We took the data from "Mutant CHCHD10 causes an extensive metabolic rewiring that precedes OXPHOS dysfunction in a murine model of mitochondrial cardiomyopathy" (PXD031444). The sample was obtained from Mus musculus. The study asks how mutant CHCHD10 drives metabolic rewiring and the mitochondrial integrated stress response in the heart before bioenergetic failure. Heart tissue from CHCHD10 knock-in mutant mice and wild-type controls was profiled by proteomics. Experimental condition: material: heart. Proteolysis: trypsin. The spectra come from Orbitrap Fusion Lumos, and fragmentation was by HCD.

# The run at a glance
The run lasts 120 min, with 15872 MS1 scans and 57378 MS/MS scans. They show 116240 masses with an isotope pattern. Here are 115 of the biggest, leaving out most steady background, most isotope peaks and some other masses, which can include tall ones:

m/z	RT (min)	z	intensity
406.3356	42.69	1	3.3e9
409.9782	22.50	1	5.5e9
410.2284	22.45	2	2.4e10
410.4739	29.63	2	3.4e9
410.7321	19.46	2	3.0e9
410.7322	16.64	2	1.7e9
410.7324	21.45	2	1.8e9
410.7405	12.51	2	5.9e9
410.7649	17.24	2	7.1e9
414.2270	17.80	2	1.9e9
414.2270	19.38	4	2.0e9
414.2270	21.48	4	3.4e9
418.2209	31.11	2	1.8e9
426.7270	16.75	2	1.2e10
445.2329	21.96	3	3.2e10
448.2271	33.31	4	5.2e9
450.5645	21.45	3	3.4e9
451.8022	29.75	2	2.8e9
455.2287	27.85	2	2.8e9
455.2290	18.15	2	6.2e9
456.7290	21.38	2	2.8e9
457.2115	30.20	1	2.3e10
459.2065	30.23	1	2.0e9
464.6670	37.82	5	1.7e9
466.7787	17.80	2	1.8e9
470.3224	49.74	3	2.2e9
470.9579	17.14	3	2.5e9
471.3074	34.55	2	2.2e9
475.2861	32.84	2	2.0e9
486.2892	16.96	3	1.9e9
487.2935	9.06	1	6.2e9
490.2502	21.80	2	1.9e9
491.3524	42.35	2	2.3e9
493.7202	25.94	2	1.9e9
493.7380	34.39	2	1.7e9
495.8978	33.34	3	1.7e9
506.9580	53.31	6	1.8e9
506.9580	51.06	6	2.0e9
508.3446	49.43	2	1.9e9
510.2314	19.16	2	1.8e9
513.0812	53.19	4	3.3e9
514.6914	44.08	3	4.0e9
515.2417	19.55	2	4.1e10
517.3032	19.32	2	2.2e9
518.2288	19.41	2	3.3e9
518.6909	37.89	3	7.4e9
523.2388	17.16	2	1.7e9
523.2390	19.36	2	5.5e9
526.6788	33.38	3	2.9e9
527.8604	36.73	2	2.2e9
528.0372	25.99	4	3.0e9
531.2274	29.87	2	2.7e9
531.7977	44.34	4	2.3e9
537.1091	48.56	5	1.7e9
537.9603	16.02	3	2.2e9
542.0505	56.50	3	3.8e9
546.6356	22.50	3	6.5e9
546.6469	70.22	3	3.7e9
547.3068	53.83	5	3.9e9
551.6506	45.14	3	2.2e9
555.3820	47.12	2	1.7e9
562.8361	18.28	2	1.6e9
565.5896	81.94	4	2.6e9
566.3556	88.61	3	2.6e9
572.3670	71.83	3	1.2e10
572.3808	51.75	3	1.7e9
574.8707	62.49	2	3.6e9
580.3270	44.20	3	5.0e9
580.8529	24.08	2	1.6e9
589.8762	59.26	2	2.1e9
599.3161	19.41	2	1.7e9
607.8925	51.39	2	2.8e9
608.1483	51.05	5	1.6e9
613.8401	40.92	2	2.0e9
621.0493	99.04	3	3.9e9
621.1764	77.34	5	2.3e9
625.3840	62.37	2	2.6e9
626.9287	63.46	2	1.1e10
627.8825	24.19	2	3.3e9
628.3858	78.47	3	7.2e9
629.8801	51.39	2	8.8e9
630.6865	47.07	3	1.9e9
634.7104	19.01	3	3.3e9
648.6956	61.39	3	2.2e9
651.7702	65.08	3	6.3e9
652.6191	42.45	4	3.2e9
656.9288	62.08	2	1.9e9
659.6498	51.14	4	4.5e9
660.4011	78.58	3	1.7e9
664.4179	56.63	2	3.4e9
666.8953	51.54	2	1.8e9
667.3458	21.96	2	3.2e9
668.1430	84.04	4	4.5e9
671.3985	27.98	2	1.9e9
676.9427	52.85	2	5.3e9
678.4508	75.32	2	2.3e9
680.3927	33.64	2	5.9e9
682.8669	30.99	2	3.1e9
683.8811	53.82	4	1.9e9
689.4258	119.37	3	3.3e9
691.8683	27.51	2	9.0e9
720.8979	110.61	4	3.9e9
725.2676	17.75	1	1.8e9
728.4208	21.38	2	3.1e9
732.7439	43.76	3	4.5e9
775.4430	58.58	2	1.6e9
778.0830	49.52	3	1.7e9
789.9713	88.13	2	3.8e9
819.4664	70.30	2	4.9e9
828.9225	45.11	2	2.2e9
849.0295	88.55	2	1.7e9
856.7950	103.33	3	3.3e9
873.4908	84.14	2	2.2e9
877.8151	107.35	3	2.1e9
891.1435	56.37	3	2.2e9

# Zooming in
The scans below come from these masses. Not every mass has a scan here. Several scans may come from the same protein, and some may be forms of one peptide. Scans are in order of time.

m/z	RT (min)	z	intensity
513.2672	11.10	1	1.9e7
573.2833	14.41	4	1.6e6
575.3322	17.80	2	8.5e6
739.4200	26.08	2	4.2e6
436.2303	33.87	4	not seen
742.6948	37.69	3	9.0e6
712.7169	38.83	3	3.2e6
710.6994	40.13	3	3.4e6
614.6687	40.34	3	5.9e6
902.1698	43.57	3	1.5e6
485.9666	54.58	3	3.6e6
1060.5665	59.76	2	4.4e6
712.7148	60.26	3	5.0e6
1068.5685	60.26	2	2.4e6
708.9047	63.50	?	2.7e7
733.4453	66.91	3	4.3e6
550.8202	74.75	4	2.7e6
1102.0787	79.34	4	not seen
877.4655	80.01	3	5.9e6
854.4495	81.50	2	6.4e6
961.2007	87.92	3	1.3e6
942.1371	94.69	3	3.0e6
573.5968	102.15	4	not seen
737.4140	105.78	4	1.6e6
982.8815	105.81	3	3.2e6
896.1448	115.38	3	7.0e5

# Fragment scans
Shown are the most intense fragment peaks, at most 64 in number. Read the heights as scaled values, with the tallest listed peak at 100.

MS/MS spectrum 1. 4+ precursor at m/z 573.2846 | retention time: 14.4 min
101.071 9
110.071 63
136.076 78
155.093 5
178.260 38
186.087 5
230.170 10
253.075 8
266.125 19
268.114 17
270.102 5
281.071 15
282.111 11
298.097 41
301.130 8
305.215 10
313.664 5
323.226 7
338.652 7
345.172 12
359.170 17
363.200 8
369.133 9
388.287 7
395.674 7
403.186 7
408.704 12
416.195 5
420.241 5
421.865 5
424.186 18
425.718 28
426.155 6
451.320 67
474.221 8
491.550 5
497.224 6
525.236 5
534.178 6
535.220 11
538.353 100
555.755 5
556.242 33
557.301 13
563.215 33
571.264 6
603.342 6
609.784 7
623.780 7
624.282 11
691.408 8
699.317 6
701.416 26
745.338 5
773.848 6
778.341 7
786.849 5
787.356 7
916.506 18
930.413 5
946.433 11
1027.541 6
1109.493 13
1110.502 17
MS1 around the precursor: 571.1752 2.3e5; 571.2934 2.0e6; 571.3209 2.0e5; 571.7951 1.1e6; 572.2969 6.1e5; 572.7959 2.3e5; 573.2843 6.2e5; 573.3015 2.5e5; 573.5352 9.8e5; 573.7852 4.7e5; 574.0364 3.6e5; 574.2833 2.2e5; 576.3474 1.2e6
Assigned peaks: 451.320 y1 | 538.353 y2 | 701.416 y3 | 916.506 y6 | 298.097 b2 | 369.133 b3 | 426.155 b4 | 563.215 b5 | 282.111 b5++ | 338.652 b6++ | 395.674 b7++ | 424.186 b8++ | 946.433 b9 | 1109.493 b10 | 623.780 b11++ | 1027.541 y7-NH3 | 786.849 b15-NH3++ | 270.102 a2 | 535.220 a5 | 186.087 int QG | 266.125 int HQ | 301.130 int YH | 403.186 int HAGH | 101.071 immonium Q | 110.071 immonium H | 136.076 immonium Y | 305.215 tag ion | 787.356 b15-NH3++ isotope | 1110.502 b10 isotope
Top candidate: C[+57.0215]HAGHLNGVYHQGGTYSK[+304.2071] 0.99

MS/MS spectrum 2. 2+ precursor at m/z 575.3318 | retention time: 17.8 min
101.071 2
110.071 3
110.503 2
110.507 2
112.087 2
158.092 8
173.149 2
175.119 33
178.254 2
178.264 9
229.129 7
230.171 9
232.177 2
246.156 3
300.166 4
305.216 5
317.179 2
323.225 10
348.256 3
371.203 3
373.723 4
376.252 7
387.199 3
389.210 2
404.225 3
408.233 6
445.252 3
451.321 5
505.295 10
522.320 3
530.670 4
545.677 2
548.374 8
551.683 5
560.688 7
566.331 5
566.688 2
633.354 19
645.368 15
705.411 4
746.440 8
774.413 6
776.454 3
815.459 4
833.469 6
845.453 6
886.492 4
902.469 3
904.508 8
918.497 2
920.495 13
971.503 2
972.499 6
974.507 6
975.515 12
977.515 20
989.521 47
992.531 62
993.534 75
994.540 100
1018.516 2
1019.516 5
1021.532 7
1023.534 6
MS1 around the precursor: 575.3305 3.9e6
Assigned peaks: 175.119 y1 | 246.156 y2 | 404.225 y4 | 645.368 y6 | 774.413 y7 | 376.252 b1 | 505.295 b2 | 633.354 b3 | 746.440 b4 | 833.469 b5 | 904.508 b6 | 158.092 y1-NH3 | 229.129 y2-NH3 | 300.166 y3-NH3 | 387.199 y4-NH3 | 815.459 b5-H2O | 886.492 b6-H2O | 348.256 a1 | 566.331 precursor-H2O++ | 101.071 immonium Q | 112.087 immonium R-NH3 | 305.216 tag ion
Top candidate: [+304.2071]-AEQLSAAR 0.99

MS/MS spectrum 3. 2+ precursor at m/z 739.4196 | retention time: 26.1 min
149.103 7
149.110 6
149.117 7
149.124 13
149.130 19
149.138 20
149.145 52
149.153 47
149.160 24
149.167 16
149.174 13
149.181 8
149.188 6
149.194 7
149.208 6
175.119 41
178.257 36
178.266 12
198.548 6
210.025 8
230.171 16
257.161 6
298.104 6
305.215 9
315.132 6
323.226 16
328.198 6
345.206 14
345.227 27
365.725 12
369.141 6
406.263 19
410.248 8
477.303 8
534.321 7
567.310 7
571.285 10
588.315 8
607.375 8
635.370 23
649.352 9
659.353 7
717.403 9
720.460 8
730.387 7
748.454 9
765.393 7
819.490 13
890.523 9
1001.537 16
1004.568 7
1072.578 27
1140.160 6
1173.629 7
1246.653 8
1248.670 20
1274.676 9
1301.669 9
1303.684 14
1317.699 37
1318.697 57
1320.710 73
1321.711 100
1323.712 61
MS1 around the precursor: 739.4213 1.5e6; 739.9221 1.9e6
Assigned peaks: 175.119 y1 | 345.227 y3 | 588.315 y5 | 659.353 y6 | 730.387 y7 | 1001.537 y10 | 1072.578 y11 | 406.263 b1 | 477.303 b2 | 534.321 b3 | 635.370 b4 | 748.454 b5 | 819.490 b6 | 890.523 b7 | 1004.568 b8 | 257.161 y2-NH3 | 328.198 y3-NH3 | 571.285 y5-NH3 | 607.375 a4 | 720.460 a5 | 315.132 int ANE | 305.215 tag ion
Top candidate: [+304.2071]-TAGTIAANEAVR 0.99

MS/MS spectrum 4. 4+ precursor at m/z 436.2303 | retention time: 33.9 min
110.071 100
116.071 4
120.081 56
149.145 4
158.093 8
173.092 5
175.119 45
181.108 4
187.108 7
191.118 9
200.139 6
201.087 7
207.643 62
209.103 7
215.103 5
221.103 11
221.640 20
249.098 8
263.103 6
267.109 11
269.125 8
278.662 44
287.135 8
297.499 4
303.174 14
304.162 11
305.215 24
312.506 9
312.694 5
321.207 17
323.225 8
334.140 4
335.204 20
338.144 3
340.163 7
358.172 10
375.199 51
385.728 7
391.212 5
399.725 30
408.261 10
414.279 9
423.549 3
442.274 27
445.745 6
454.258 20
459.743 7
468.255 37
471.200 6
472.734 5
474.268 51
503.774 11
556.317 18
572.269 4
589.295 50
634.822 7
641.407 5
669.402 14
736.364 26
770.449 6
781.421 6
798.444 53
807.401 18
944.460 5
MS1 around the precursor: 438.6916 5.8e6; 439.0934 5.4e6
Assigned peaks: 175.119 y1 | 304.162 y2 | 375.199 y3 | 474.268 y4 | 589.295 y5 | 736.364 y6 | 807.401 y7 | 944.460 y8 | 472.734 y8++ | 442.274 b1 | 221.640 b1++ | 556.317 b2 | 278.662 b2++ | 669.402 b3 | 335.204 b3++ | 798.444 b4 | 399.725 b4++ | 468.255 b5++ | 312.506 b5+++ | 503.774 b6++ | 634.822 b8++ | 423.549 b8+++ | 158.093 y1-NH3 | 287.135 y2-NH3 | 358.172 y3-NH3 | 572.269 y5-NH3 | 781.421 b4-NH3 | 391.212 b4-NH3++ | 459.743 b5-NH3++ | 414.279 a1 | 641.407 a3 | 770.449 a4 | 173.092 int AE-CO | 181.108 int HA-CO | 187.108 int DV-CO | 201.087 int AE | 209.103 int HA | 215.103 int DV | 249.098 int EH-H2O | 263.103 int FD | 267.109 int EH | 334.140 int AFD | 338.144 int EHA | 471.200 int HAFD | 110.071 immonium H | 120.081 immonium F | 305.215 tag ion
Top candidate: [+304.2071]-HNLEHAFDVAER 0.99

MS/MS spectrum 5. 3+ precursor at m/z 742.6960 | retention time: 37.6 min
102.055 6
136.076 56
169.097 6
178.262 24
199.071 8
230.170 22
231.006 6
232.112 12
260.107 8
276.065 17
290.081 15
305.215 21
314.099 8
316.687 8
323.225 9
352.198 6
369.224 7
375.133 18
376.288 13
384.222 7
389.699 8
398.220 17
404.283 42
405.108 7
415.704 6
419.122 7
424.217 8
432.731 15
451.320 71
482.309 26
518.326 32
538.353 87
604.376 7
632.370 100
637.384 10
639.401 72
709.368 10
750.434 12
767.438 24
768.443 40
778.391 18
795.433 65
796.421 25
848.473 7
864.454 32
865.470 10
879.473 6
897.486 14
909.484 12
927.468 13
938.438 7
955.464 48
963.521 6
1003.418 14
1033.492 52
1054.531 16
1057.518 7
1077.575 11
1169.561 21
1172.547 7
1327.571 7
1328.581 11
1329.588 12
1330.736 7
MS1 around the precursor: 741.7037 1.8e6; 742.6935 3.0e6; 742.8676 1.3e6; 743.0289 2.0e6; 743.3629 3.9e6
Assigned peaks: 451.320 y1 | 538.353 y2 | 639.401 y3 | 768.443 y4 | 897.486 y5 | 1057.518 y6 | 1172.547 y7 | 404.283 b1 | 518.326 b2 | 632.370 b3 | 795.433 b4 | 955.464 b5 | 1054.531 b6 | 1169.561 b7 | 1329.588 b8 | 750.434 y4-H2O | 879.473 y5-H2O | 938.438 b5-NH3 | 376.288 a1 | 604.376 a3 | 767.438 a4 | 927.468 a5 | 232.112 int C[+57.0215]V-CO | 260.107 int C[+57.0215]V | 276.065 int DC[+57.0215] | 290.081 int C[+57.0215]E | 375.133 int C[+57.0215]VD | 405.108 int DC[+57.0215]E | 419.122 int C[+57.0215]EE | 102.055 immonium E | 136.076 immonium Y | 305.215 tag ion
Top candidate: [+304.2071]-VNNYC[+57.0215]VDC[+57.0215]EETSK[+304.2071] 0.99

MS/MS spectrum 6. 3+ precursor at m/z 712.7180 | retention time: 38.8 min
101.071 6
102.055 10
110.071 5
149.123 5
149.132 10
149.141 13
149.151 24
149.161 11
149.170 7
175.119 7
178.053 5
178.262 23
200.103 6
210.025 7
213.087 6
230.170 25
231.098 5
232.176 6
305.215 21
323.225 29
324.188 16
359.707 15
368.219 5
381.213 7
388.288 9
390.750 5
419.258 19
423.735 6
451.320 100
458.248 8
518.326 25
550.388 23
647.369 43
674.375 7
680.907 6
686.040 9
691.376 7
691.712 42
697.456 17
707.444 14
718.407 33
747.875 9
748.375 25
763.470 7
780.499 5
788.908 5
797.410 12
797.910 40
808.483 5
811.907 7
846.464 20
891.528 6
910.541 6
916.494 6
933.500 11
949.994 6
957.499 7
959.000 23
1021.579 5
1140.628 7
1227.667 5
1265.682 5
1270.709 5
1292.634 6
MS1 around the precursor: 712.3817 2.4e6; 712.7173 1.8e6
Assigned peaks: 451.320 y1 | 550.388 y2 | 697.456 y3 | 419.258 b1 | 518.326 b2 | 647.369 b3 | 718.407 b4 | 846.464 b5 | 933.500 b6 | 1292.634 b9 | 780.499 y4-CH4SO | 691.376 precursor-CH4SO+++ | 101.071 immonium Q | 102.055 immonium E | 305.215 tag ion
Top candidate: [+304.2071]-NVEAQSTEEM[+15.9949]FVK[+304.2071] 0.90

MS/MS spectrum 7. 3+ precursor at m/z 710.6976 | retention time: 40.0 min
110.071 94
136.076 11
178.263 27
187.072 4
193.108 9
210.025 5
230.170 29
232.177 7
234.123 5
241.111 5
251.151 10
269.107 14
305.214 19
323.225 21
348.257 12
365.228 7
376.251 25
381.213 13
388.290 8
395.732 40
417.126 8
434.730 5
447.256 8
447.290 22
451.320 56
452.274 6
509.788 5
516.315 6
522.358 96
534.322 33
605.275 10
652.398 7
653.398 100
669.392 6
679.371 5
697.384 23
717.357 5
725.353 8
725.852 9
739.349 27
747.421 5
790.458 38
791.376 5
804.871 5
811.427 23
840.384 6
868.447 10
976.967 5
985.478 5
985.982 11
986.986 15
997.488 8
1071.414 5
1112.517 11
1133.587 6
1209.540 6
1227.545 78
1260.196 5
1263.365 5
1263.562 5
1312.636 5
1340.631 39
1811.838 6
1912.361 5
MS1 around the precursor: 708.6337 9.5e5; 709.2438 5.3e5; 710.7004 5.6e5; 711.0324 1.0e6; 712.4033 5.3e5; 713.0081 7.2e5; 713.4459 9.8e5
Assigned peaks: 451.320 y1 | 522.358 y2 | 653.398 y3 | 790.458 y4 | 395.732 y4++ | 452.274 y5++ | 509.788 y6++ | 1133.587 y7 | 717.357 y10++ | 376.251 b1 | 447.290 b2 | 534.322 b3 | 697.384 b4 | 811.427 b5 | 868.447 b6 | 997.488 b7 | 1112.517 b8 | 1227.545 b9 | 1340.631 b10 | 739.349 b11++ | 804.871 b12++ | 840.384 b13++ | 516.315 b3-H2O | 679.371 b4-H2O | 1209.540 b9-H2O | 348.257 a1 | 669.392 a4 | 1312.636 a10 | 187.072 int GE | 241.111 int HM-CO | 251.151 int LH | 269.107 int HM | 417.126 int GEDD | 110.071 immonium H | 136.076 immonium Y | 305.214 tag ion
Top candidate: [+304.2071]-AASYNGEDDLHMAK[+304.2071] 0.99

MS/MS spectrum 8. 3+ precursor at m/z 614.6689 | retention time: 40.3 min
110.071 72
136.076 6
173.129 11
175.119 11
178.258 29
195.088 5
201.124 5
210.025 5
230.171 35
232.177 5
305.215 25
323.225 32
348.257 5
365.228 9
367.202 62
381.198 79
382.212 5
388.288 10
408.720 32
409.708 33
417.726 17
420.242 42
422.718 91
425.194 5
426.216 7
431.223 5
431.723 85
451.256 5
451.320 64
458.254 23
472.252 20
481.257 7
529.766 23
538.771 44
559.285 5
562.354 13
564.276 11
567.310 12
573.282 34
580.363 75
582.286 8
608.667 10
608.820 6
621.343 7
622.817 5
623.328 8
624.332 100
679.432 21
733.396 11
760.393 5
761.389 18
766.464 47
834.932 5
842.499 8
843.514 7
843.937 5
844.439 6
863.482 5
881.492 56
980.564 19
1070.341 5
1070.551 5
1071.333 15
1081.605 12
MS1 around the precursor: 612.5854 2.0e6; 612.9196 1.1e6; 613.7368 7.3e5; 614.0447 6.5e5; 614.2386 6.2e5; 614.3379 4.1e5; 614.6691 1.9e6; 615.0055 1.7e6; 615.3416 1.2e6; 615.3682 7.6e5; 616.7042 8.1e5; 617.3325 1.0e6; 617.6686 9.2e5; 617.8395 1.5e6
Assigned peaks: 451.320 y1 | 580.363 y2 | 679.432 y3 | 766.464 y4 | 881.492 y5 | 980.564 y6 | 1081.605 y7 | 420.242 b1 | 567.310 b2 | 624.332 b3 | 761.389 b4 | 381.198 b4++ | 431.723 b5++ | 481.257 b6++ | 538.771 b7++ | 582.286 b8++ | 562.354 y2-H2O | 863.482 y5-H2O | 422.718 b5-H2O++ | 472.252 b6-H2O++ | 529.766 b7-H2O++ | 573.282 b8-H2O++ | 622.817 b9-H2O++ | 733.396 a4 | 608.667 precursor-H2O+++ | 173.129 int TV-CO | 195.088 int GH | 201.124 int TV | 110.071 immonium H | 305.215 tag ion
Top candidate: [+304.2071]-DFGHTVDSVEK[+304.2071] 0.99

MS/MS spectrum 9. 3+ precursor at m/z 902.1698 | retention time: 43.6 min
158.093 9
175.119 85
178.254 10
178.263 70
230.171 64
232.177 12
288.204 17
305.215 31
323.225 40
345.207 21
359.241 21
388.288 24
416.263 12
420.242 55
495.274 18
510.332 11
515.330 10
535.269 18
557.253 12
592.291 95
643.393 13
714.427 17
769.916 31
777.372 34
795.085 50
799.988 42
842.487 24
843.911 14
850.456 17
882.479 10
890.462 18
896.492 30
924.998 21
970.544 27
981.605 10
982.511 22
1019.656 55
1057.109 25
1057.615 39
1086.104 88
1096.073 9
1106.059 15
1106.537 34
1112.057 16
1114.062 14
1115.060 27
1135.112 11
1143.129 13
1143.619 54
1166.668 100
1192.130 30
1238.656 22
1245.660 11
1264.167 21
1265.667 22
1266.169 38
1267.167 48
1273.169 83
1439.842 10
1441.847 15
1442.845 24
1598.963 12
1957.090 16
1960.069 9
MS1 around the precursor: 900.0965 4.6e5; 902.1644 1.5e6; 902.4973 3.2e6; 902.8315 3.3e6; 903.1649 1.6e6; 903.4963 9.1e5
Assigned peaks: 175.119 y1 | 288.204 y2 | 416.263 y3 | 515.330 y4 | 643.393 y5 | 714.427 y6 | 842.487 y7 | 970.544 y8 | 1166.668 y10 | 1598.963 y11 | 799.988 y11++ | 1057.109 y16++ | 1143.129 y18++ | 420.242 b1 | 592.291 b3 | 777.372 b5 | 890.462 b6 | 1106.537 b8 | 769.916 b9++ | 158.093 y1-NH3 | 896.492 precursor-NH3+++ | 305.215 tag ion | 1057.615 y16++ isotope
Top candidate: [+304.2071]-DGN[+0.9840]GQITDK[+304.2071]PVQQAQVQIR 0.98

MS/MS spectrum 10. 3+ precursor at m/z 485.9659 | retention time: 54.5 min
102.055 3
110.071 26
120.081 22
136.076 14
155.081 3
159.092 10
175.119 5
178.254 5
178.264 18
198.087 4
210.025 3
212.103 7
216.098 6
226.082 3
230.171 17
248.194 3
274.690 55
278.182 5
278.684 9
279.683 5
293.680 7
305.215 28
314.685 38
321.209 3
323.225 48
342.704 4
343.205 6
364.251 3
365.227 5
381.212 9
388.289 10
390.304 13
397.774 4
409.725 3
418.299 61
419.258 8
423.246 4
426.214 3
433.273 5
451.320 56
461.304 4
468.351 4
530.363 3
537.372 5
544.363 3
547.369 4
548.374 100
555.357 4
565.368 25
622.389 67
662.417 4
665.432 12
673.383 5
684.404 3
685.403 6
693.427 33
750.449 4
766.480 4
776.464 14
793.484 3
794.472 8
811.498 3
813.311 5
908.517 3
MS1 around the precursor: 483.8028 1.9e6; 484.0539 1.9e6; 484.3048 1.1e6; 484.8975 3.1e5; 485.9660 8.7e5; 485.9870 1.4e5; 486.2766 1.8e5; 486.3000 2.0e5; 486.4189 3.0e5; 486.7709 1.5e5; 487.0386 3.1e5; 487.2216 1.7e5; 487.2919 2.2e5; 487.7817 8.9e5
Assigned peaks: 451.320 y1 | 548.374 y2 | 274.690 y2++ | 662.417 y3 | 418.299 b1 | 565.368 b2 | 622.389 b3 | 693.427 b4 | 794.472 b5 | 908.517 b6 | 530.363 y2-H2O | 776.464 b5-H2O | 390.304 a1 | 537.372 a2 | 665.432 a4 | 766.480 a5 | 198.087 int TN-H2O | 212.103 int NP | 216.098 int TN | 120.081 immonium F | 305.215 tag ion
Top candidate: [+304.2071]-LFGATNPK[+304.2071] 0.99

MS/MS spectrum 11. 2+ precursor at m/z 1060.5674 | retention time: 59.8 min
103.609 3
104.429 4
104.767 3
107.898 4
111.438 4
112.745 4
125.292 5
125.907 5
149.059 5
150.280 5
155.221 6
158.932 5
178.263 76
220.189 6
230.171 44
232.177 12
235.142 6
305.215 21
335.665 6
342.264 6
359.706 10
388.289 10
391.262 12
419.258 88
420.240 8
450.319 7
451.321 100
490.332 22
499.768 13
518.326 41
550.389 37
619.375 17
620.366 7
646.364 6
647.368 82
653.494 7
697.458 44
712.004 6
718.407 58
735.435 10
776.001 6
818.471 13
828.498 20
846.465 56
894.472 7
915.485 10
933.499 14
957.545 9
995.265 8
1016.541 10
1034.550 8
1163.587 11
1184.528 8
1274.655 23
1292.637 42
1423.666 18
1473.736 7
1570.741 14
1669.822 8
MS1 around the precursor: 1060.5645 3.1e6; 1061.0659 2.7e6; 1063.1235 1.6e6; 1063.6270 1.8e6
Relative to scan 6, the neutral mass is about 16.01 Da lighter. Recurring here: scan 6's b3, b4, b5, b6, b9, y1, y2 and y3.
Assigned peaks: 451.321 y1 | 550.389 y2 | 697.458 y3 | 828.498 y4 | 957.545 y5 | 1274.655 y8 | 419.258 b1 | 518.326 b2 | 647.368 b3 | 718.407 b4 | 846.465 b5 | 933.499 b6 | 1034.550 b7 | 1163.587 b8 | 1292.637 b9 | 1423.666 b10 | 1570.741 b11 | 1669.822 b12 | 915.485 b6-H2O | 1016.541 b7-H2O | 391.262 a1 | 490.332 a2 | 619.375 a3 | 818.471 a5 | 305.215 tag ion
Top candidate: [+304.2071]-NVEAQSTEEMFVK[+304.2071] 0.99

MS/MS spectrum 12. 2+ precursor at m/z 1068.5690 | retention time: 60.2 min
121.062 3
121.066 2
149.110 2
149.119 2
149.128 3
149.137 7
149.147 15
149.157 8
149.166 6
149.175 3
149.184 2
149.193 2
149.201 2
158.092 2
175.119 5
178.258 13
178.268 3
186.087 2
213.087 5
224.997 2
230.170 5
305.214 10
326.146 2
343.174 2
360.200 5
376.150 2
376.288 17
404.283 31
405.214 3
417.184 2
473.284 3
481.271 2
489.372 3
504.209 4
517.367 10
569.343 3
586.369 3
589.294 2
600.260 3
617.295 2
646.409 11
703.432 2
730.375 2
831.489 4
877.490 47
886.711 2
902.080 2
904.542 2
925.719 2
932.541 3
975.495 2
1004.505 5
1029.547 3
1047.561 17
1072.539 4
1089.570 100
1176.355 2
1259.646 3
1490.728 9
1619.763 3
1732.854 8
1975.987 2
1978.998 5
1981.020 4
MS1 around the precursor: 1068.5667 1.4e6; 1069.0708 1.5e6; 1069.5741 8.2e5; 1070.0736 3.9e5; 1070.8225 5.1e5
Assigned peaks: 175.119 y1 | 360.200 y3 | 473.284 y4 | 586.369 y5 | 877.490 y7 | 1089.570 y9 | 1490.728 y13 | 1619.763 y14 | 1732.854 y15 | 404.283 b1 | 517.367 b2 | 646.409 b3 | 703.432 b4 | 831.489 b5 | 932.541 b6 | 1047.561 b7 | 1259.646 b9 | 158.092 y1-NH3 | 343.174 y3-NH3 | 569.343 y5-NH3 | 975.495 y8-NH3 | 1072.539 y9-NH3 | 1029.547 b7-H2O | 376.288 a1 | 489.372 a2 | 904.542 a6 | 186.087 int GQ | 213.087 int DP | 376.150 int PDY | 405.214 int YQL | 504.209 int PDYQ | 617.295 int PDYQL | 730.375 int PDYQLL | 305.214 tag ion
Top candidate: [+304.2071]-VIEGQTDPDYQLLGQR 0.99

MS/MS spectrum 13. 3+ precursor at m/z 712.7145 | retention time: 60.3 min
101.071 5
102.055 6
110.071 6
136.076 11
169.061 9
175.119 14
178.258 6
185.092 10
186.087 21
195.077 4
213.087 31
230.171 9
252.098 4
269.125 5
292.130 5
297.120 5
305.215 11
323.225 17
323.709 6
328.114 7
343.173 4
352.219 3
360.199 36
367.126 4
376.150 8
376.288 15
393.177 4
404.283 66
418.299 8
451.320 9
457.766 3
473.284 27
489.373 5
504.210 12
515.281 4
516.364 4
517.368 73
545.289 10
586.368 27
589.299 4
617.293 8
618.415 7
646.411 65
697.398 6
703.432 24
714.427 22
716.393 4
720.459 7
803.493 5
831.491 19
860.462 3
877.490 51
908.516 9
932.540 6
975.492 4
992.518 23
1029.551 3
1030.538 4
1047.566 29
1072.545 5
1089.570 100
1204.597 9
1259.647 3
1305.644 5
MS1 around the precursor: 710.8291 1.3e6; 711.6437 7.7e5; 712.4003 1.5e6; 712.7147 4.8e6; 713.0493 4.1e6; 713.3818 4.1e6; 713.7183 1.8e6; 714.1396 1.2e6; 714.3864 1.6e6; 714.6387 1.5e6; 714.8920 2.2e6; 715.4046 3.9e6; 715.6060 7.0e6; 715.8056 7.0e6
Same neutral mass as scan 12, at another charge and at about the same time. The peaks in common include that scan's b7, b9, y1, y3, y4, y5, y7 and y9.
Assigned peaks: 175.119 y1 | 360.199 y3 | 473.284 y4 | 586.368 y5 | 714.427 y6 | 877.490 y7 | 992.518 y8 | 1089.570 y9 | 545.289 y9++ | 1204.597 y10 | 1305.644 y11 | 404.283 b1 | 517.368 b2 | 646.411 b3 | 703.432 b4 | 831.491 b5 | 932.540 b6 | 1047.566 b7 | 1259.647 b9 | 343.173 y3-NH3 | 697.398 y6-NH3 | 860.462 y7-NH3 | 975.492 y8-NH3 | 1072.545 y9-NH3 | 1029.551 b7-H2O | 1030.538 b7-NH3 | 376.288 a1 | 489.373 a2 | 618.415 a3 | 803.493 a5 | 185.092 int DP-CO | 186.087 int GQ | 213.087 int DP | 292.130 int YQ | 328.114 int DPD | 376.150 int PDY | 504.210 int PDYQ | 617.293 int PDYQL | 101.071 immonium Q | 102.055 immonium E | 136.076 immonium Y | 305.215 tag ion
Top candidate: [+304.2071]-VIEGQTDPDYQLLGQR 0.99

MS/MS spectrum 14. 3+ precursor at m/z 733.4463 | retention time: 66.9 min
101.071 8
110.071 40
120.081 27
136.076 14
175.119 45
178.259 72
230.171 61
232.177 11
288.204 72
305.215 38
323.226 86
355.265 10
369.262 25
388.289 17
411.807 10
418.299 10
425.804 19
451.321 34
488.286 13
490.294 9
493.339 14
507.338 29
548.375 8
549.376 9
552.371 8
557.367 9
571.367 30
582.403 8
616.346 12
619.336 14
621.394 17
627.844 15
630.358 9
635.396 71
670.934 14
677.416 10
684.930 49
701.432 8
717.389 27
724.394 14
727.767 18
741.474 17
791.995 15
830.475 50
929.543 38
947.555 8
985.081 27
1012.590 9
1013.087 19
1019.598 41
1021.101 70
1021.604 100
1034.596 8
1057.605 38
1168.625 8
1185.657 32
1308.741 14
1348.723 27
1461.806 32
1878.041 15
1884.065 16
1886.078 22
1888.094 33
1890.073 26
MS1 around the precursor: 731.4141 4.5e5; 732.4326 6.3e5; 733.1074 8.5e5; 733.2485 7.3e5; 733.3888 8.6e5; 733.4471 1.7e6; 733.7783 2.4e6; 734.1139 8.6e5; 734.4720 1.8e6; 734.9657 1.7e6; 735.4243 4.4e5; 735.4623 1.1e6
Assigned peaks: 175.119 y1 | 288.204 y2 | 488.286 y4 | 616.346 y5 | 717.389 y6 | 830.475 y7 | 929.543 y8 | 1057.605 y9 | 1185.657 y10 | 1348.723 y11 | 1461.806 y12 | 369.262 b1++ | 425.804 b2++ | 507.338 b3++ | 571.367 b4++ | 635.396 b5++ | 684.930 b6++ | 741.474 b7++ | 791.995 b8++ | 1168.625 y10-NH3 | 947.555 b11-NH3++ | 727.767 precursor-NH3+++ | 101.071 immonium Q | 136.076 immonium Y | 305.215 tag ion
Top candidate: [+304.2071]-K[+304.2071]LYQQVLTQAELR 0.99

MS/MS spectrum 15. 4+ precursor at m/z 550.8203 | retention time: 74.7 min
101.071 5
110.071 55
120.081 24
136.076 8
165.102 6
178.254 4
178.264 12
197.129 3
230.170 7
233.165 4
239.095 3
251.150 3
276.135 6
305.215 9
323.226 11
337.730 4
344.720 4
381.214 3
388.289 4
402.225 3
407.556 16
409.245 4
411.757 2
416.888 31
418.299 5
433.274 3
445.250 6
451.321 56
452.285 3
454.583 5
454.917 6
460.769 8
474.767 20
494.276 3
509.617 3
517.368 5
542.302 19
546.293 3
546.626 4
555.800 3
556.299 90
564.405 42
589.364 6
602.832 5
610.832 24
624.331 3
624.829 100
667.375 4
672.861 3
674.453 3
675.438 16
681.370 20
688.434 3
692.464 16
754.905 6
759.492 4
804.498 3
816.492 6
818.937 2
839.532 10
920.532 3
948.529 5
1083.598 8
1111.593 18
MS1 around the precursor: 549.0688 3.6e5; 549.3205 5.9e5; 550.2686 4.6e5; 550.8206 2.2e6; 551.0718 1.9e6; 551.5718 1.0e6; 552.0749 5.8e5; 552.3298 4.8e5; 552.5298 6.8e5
Assigned peaks: 451.321 y1 | 564.405 y2 | 692.464 y3 | 839.532 y4 | 409.245 b4++ | 948.529 b5 | 474.767 b5++ | 1111.593 b6 | 556.299 b6++ | 624.829 b7++ | 416.888 b7+++ | 681.370 b8++ | 454.583 b8+++ | 754.905 b9++ | 818.937 b10++ | 546.293 b10+++ | 674.453 y3-H2O | 411.757 y4-NH3++ | 672.861 b8-NH3++ | 920.532 a5 | 1083.598 a6 | 251.150 int HL | 276.135 int FQ | 101.071 immonium Q | 110.071 immonium H | 120.081 immonium F | 136.076 immonium Y | 305.215 tag ion | 454.917 b8+++ isotope | 546.626 b10+++ isotope
Top candidate: [+304.2071]-RLENMYHLFQLK[+304.2071] 0.98

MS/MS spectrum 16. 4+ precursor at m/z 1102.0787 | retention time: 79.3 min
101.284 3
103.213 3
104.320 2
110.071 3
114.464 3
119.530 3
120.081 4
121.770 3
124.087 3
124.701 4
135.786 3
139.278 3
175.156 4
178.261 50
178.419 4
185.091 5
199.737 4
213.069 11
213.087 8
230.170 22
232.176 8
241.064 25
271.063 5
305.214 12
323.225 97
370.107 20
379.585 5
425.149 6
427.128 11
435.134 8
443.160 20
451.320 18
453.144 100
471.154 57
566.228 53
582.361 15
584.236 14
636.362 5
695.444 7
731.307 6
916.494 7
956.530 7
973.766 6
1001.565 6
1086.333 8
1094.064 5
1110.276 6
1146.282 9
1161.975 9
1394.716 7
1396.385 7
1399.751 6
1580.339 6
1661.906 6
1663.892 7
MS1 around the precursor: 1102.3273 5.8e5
Assigned peaks: no assignments
Top candidate: none found

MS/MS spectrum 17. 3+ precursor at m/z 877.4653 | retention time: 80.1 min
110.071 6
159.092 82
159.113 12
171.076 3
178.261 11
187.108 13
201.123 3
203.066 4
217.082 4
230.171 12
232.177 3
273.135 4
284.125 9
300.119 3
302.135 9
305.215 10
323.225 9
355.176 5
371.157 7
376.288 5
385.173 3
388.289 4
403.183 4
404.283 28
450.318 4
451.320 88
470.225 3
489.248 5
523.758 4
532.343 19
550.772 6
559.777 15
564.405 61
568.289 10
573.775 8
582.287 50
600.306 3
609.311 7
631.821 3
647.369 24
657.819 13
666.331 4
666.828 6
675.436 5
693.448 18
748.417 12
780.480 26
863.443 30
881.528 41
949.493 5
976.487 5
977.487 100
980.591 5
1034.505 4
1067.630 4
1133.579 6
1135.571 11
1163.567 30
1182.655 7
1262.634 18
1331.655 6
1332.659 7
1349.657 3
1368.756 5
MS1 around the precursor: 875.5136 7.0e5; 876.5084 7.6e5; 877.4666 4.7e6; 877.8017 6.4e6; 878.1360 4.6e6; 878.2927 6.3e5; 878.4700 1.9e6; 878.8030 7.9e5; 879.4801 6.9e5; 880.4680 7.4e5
Assigned peaks: 451.320 y1 | 564.405 y2 | 693.448 y3 | 780.480 y4 | 881.528 y5 | 980.591 y6 | 1067.630 y7 | 1182.655 y8 | 1368.756 y10 | 404.283 b1 | 532.343 b2 | 647.369 b3 | 748.417 b4 | 863.443 b5 | 977.487 b6 | 1163.567 b7 | 1262.634 b8 | 1349.657 b9 | 675.436 y3-H2O | 1331.655 b9-H2O | 376.288 a1 | 949.493 a6 | 1135.571 a7 | 159.113 int VS-CO | 187.108 int VS | 201.123 int VT | 203.066 int DS | 217.082 int DT | 284.125 int SVD-H2O | 302.135 int SVD | 403.183 int DSVT | 159.092 immonium W | 305.215 tag ion | 1332.659 b9-H2O isotope
Top candidate: [+304.2071]-VQDTDNWVSVDSVTSEIK[+304.2071] 0.99

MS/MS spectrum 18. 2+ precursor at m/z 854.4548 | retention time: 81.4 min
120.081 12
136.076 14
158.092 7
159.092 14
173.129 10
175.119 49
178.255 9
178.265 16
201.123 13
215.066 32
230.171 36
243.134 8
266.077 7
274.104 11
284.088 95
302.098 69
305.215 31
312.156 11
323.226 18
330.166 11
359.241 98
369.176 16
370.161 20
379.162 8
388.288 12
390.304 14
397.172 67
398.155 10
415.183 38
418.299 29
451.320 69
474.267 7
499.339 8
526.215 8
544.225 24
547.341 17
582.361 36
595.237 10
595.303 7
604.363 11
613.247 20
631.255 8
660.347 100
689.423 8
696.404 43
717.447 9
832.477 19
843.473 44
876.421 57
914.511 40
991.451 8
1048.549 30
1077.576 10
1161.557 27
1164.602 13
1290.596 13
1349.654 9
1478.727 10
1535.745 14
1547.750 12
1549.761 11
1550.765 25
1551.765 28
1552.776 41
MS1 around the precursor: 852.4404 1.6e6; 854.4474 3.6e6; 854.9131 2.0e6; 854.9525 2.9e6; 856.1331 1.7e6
Assigned peaks: 175.119 y1 | 359.241 y3 | 474.267 y4 | 660.347 y5 | 876.421 y7 | 991.451 y8 | 1161.557 y10 | 1290.596 y11 | 418.299 b1 | 547.341 b2 | 604.363 b3 | 717.447 b4 | 832.477 b5 | 1048.549 b7 | 1349.654 b9 | 158.092 y1-NH3 | 390.304 a1 | 312.156 int LDT-H2O | 330.166 int LDT | 415.183 int EGLD | 159.092 immonium W | 305.215 tag ion
Top candidate: [+304.2071]-LEGLDTDWDALR 0.90

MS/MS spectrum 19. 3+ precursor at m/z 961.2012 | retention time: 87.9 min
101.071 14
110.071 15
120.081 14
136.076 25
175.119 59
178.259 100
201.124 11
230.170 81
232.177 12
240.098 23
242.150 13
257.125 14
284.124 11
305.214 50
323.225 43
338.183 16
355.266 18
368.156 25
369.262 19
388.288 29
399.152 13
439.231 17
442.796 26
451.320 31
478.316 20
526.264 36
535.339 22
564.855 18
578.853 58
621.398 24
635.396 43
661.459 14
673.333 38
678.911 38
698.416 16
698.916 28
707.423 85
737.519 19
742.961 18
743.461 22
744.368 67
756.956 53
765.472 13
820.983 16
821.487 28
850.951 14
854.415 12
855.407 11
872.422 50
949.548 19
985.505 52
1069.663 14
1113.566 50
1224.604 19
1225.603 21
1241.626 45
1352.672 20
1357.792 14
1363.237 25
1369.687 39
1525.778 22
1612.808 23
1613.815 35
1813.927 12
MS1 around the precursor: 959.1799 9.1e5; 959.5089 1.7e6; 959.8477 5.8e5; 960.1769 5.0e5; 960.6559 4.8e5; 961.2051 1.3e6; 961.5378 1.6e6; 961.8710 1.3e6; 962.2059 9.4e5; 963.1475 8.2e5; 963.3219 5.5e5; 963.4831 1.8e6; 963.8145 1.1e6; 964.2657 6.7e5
Assigned peaks: 175.119 y1 | 338.183 y2 | 439.231 y3 | 526.264 y4 | 673.333 y5 | 744.368 y6 | 872.422 y7 | 985.505 y8 | 1113.566 y9 | 1241.626 y10 | 1369.687 y11 | 1525.778 y13 | 1612.808 y14 | 737.519 b1 | 369.262 b1++ | 442.796 b2++ | 478.316 b3++ | 1069.663 b4 | 535.339 b4++ | 578.853 b5++ | 635.396 b6++ | 678.911 b7++ | 707.423 b8++ | 756.956 b9++ | 820.983 b10++ | 854.415 y7-H2O | 855.407 y7-NH3 | 1224.604 y10-NH3 | 1352.672 y11-NH3 | 698.416 b8-H2O++ | 698.916 b8-NH3++ | 201.124 int SL | 242.150 int QL | 257.125 int QQ | 101.071 immonium Q | 120.081 immonium F | 136.076 immonium Y | 305.214 tag ion | 821.487 b10++ isotope | 1225.603 y10-NH3 isotope | 1613.815 y14 isotope
Top candidate: [+304.2071]-K[+304.2071]FANSLSGVQQQLQAFSTYR 0.99

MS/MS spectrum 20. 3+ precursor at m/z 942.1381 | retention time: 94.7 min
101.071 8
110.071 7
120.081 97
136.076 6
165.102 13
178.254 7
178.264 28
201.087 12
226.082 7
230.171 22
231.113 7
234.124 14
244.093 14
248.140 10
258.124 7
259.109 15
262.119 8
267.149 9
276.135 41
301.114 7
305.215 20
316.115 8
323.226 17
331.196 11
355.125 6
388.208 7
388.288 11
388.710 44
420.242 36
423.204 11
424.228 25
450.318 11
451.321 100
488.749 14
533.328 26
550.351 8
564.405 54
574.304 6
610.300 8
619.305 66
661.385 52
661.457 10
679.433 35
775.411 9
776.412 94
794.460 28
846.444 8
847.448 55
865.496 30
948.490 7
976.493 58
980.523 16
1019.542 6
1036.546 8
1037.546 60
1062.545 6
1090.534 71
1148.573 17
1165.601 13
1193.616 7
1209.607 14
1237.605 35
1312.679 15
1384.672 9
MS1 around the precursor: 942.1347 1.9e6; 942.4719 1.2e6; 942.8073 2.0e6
Assigned peaks: 451.321 y1 | 564.405 y2 | 679.433 y3 | 794.460 y4 | 865.496 y5 | 980.523 y6 | 1037.546 y7 | 1165.601 y8 | 1312.679 y9 | 420.242 b1 | 533.328 b2 | 661.385 b3 | 776.412 b4 | 847.448 b5 | 976.493 b6 | 1090.534 b7 | 1237.605 b8 | 1384.672 b9 | 1019.542 y7-H2O | 1148.573 y8-NH3 | 574.304 y8-H2O++ | 1062.545 a7 | 1209.607 a8 | 201.087 int AE | 234.124 int NF-CO | 244.093 int QD | 248.140 int FQ-CO | 262.119 int NF | 276.135 int FQ | 301.114 int QGD | 316.115 int DAE | 423.204 int FFQ | 101.071 immonium Q | 120.081 immonium F | 305.215 tag ion
Top candidate: [+304.2071]-DLQDAENFFQFQGDADDLK[+304.2071] 0.99

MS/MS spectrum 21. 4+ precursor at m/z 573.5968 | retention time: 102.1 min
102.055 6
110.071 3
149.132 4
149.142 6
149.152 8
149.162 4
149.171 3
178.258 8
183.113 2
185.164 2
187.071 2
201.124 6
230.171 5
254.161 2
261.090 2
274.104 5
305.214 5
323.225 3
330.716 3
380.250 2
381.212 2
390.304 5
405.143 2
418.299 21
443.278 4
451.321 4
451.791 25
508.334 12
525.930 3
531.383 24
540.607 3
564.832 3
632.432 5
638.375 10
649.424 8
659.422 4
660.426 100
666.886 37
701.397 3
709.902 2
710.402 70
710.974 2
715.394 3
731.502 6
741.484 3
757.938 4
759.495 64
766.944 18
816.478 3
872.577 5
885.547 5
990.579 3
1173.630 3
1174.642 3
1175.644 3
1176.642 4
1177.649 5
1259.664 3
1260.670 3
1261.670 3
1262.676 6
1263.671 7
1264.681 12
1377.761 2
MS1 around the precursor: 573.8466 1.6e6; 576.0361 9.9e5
Assigned peaks: 451.321 y1 | 649.424 y3 | 451.791 y5++ | 508.334 y6++ | 638.375 y8++ | 666.886 y9++ | 710.402 y10++ | 766.944 y11++ | 816.478 y12++ | 418.299 b1 | 531.383 b2 | 660.426 b3 | 759.495 b4 | 872.577 b5 | 885.547 y5-NH3 | 443.278 y5-NH3++ | 701.397 y10-H2O++ | 757.938 y11-H2O++ | 741.484 b4-H2O | 390.304 a1 | 632.432 a3 | 731.502 a4 | 183.113 int LS-H2O | 187.071 int GE | 201.124 int LS | 254.161 int PR | 261.090 int EM | 274.104 int SGE | 405.143 int SGEM | 102.055 immonium E | 305.214 tag ion
Top candidate: [+304.2071]-LLEVLSGEMLPRPTK[+304.2071] 0.99

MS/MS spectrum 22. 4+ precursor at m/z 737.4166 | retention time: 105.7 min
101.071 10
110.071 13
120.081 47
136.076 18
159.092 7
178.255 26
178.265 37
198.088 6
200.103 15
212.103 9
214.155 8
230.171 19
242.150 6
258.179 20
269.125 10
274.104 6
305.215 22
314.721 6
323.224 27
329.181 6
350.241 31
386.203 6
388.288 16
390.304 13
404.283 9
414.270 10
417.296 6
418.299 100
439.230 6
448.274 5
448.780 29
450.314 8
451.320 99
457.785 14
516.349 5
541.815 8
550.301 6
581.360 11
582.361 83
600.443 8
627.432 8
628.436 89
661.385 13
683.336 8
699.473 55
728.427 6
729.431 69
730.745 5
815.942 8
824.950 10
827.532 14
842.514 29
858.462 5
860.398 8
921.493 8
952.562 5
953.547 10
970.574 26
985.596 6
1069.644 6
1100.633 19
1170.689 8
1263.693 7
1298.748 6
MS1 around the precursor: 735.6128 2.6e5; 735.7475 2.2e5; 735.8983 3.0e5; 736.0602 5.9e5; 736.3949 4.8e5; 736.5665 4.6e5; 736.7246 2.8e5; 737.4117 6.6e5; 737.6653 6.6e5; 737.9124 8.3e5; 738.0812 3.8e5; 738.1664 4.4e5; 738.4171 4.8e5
Assigned peaks: 451.320 y1 | 582.361 y2 | 729.431 y3 | 842.514 y4 | 970.574 y5 | 1069.644 y6 | 1170.689 y7 | 1298.748 y8 | 418.299 b1 | 628.436 b3 | 699.473 b4 | 827.532 b5 | 985.596 b7 | 1100.633 b8 | 1263.693 b9 | 953.547 y5-NH3 | 390.304 a1 | 600.443 a3 | 200.103 int AQ | 214.155 int LQ-CO | 242.150 int LQ | 274.104 int SAD | 329.181 int TNL | 386.203 int GTNL | 101.071 immonium Q | 120.081 immonium F | 136.076 immonium Y | 305.215 tag ion
Top candidate: [+304.2071]-LPLAQSADYGTNLQTVQLFMK[+304.2071] 0.99

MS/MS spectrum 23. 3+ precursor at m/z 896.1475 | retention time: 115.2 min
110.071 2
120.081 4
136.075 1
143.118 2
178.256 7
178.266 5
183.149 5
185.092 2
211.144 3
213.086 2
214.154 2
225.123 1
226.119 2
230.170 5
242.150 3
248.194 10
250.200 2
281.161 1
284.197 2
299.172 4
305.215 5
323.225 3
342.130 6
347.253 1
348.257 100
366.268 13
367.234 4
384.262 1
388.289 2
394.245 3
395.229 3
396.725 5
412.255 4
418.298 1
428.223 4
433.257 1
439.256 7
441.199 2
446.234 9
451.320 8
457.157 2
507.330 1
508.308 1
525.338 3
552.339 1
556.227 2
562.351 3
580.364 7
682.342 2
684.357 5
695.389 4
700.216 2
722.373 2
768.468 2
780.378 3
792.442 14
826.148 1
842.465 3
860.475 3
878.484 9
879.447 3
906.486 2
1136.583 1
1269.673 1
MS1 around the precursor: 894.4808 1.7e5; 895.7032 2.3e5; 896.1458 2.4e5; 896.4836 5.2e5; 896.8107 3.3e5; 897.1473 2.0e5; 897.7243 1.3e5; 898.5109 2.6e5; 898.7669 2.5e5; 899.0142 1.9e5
Assigned peaks: 451.320 y1 | 580.364 y2 | 695.389 y3 | 792.442 y4 | 396.725 y4++ | 906.486 y5 | 1136.583 y7 | 242.150 b2 | 299.172 b3 | 412.255 b4 | 525.338 b5 | 562.351 y2-H2O | 225.123 b2-NH3 | 281.161 b3-H2O | 394.245 b4-H2O | 395.229 b4-NH3 | 507.330 b5-H2O | 508.308 b5-NH3 | 214.154 a2 | 384.262 a4 | 284.197 int LGI | 342.130 int DPE | 439.256 int PLLD | 441.199 int PEDV | 457.157 int DPED | 120.081 immonium F | 305.215 tag ion
Top candidate: QLGIIPLLDPEDVFTENPDEK[+304.2071] 0.99

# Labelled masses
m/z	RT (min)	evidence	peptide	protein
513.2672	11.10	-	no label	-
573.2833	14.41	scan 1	C[+57.0215]HAGHLNGVYHQGGTYSK[+304.2071]	Fgg
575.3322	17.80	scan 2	[+304.2071]-AEQLSAAR	Sptb
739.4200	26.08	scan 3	[+304.2071]-TAGTIAANEAVR	Dsg2
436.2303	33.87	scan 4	[+304.2071]-HNLEHAFDVAER	Sptb
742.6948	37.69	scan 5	[+304.2071]-VNNYC[+57.0215]VDC[+57.0215]EETSK[+304.2071]	Sptb
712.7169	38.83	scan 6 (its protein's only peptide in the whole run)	[+304.2071]-NVEAQSTEEM[+15.9949]FVK[+304.2071]	Cd47 (rests on one peptide)
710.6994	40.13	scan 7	[+304.2071]-AASYNGEDDLHMAK[+304.2071]	Dsg2
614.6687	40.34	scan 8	[+304.2071]-DFGHTVDSVEK[+304.2071]	Sptb
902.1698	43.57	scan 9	[+304.2071]-DGN[+0.9840]GQITDK[+304.2071]PVQQAQVQIR	Dsg2
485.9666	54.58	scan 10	[+304.2071]-LFGATNPK[+304.2071]	Naa15
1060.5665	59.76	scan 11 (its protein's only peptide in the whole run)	[+304.2071]-NVEAQSTEEMFVK[+304.2071]	Cd47 (rests on one peptide)
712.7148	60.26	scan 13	[+304.2071]-VIEGQTDPDYQLLGQR	Sptb
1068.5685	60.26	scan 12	[+304.2071]-VIEGQTDPDYQLLGQR	Sptb
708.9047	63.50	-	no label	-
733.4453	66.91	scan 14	[+304.2071]-K[+304.2071]LYQQVLTQAELR	Sptb
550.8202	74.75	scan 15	[+304.2071]-RLENMYHLFQLK[+304.2071]	Sptb
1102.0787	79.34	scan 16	no label	-
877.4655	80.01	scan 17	[+304.2071]-VQDTDNWVSVDSVTSEIK[+304.2071]	Dsg2
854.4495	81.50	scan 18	[+304.2071]-LEGLDTDWDALR	Sptb
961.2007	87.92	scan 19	[+304.2071]-K[+304.2071]FANSLSGVQQQLQAFSTYR	Sptb
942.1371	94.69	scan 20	[+304.2071]-DLQDAENFFQFQGDADDLK[+304.2071]	Sptb
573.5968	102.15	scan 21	[+304.2071]-LLEVLSGEMLPRPTK[+304.2071]	Sptb
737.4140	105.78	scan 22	[+304.2071]-LPLAQSADYGTNLQTVQLFMK[+304.2071]	Sptb
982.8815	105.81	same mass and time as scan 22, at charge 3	[+304.2071]-LPLAQSADYGTNLQTVQLFMK[+304.2071]	Sptb
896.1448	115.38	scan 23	QLGIIPLLDPEDVFTENPDEK[+304.2071]	Sptb

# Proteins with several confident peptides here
- Scans 2, 4, 5, 8, 12, 13, 14, 15, 18, 19, 20, 21, 22 and 23: 13 peptides of Spectrin beta chain, erythrocytic (Sptb, P15508). These scans cover residues 91-105, 232-264, 329-348, 730-748, 820-832, 948-960, 1119-1146, 1364-1371, 1490-1510, 1677-1688 and 2027-2037 of its 2128 residues.
- Scans 3, 7, 9 and 17: 4 peptides of Desmoglein-2 (Dsg2, O55111). These scans cover residues 248-266, 436-453, 741-752 and 784-797 of its 1122 residues.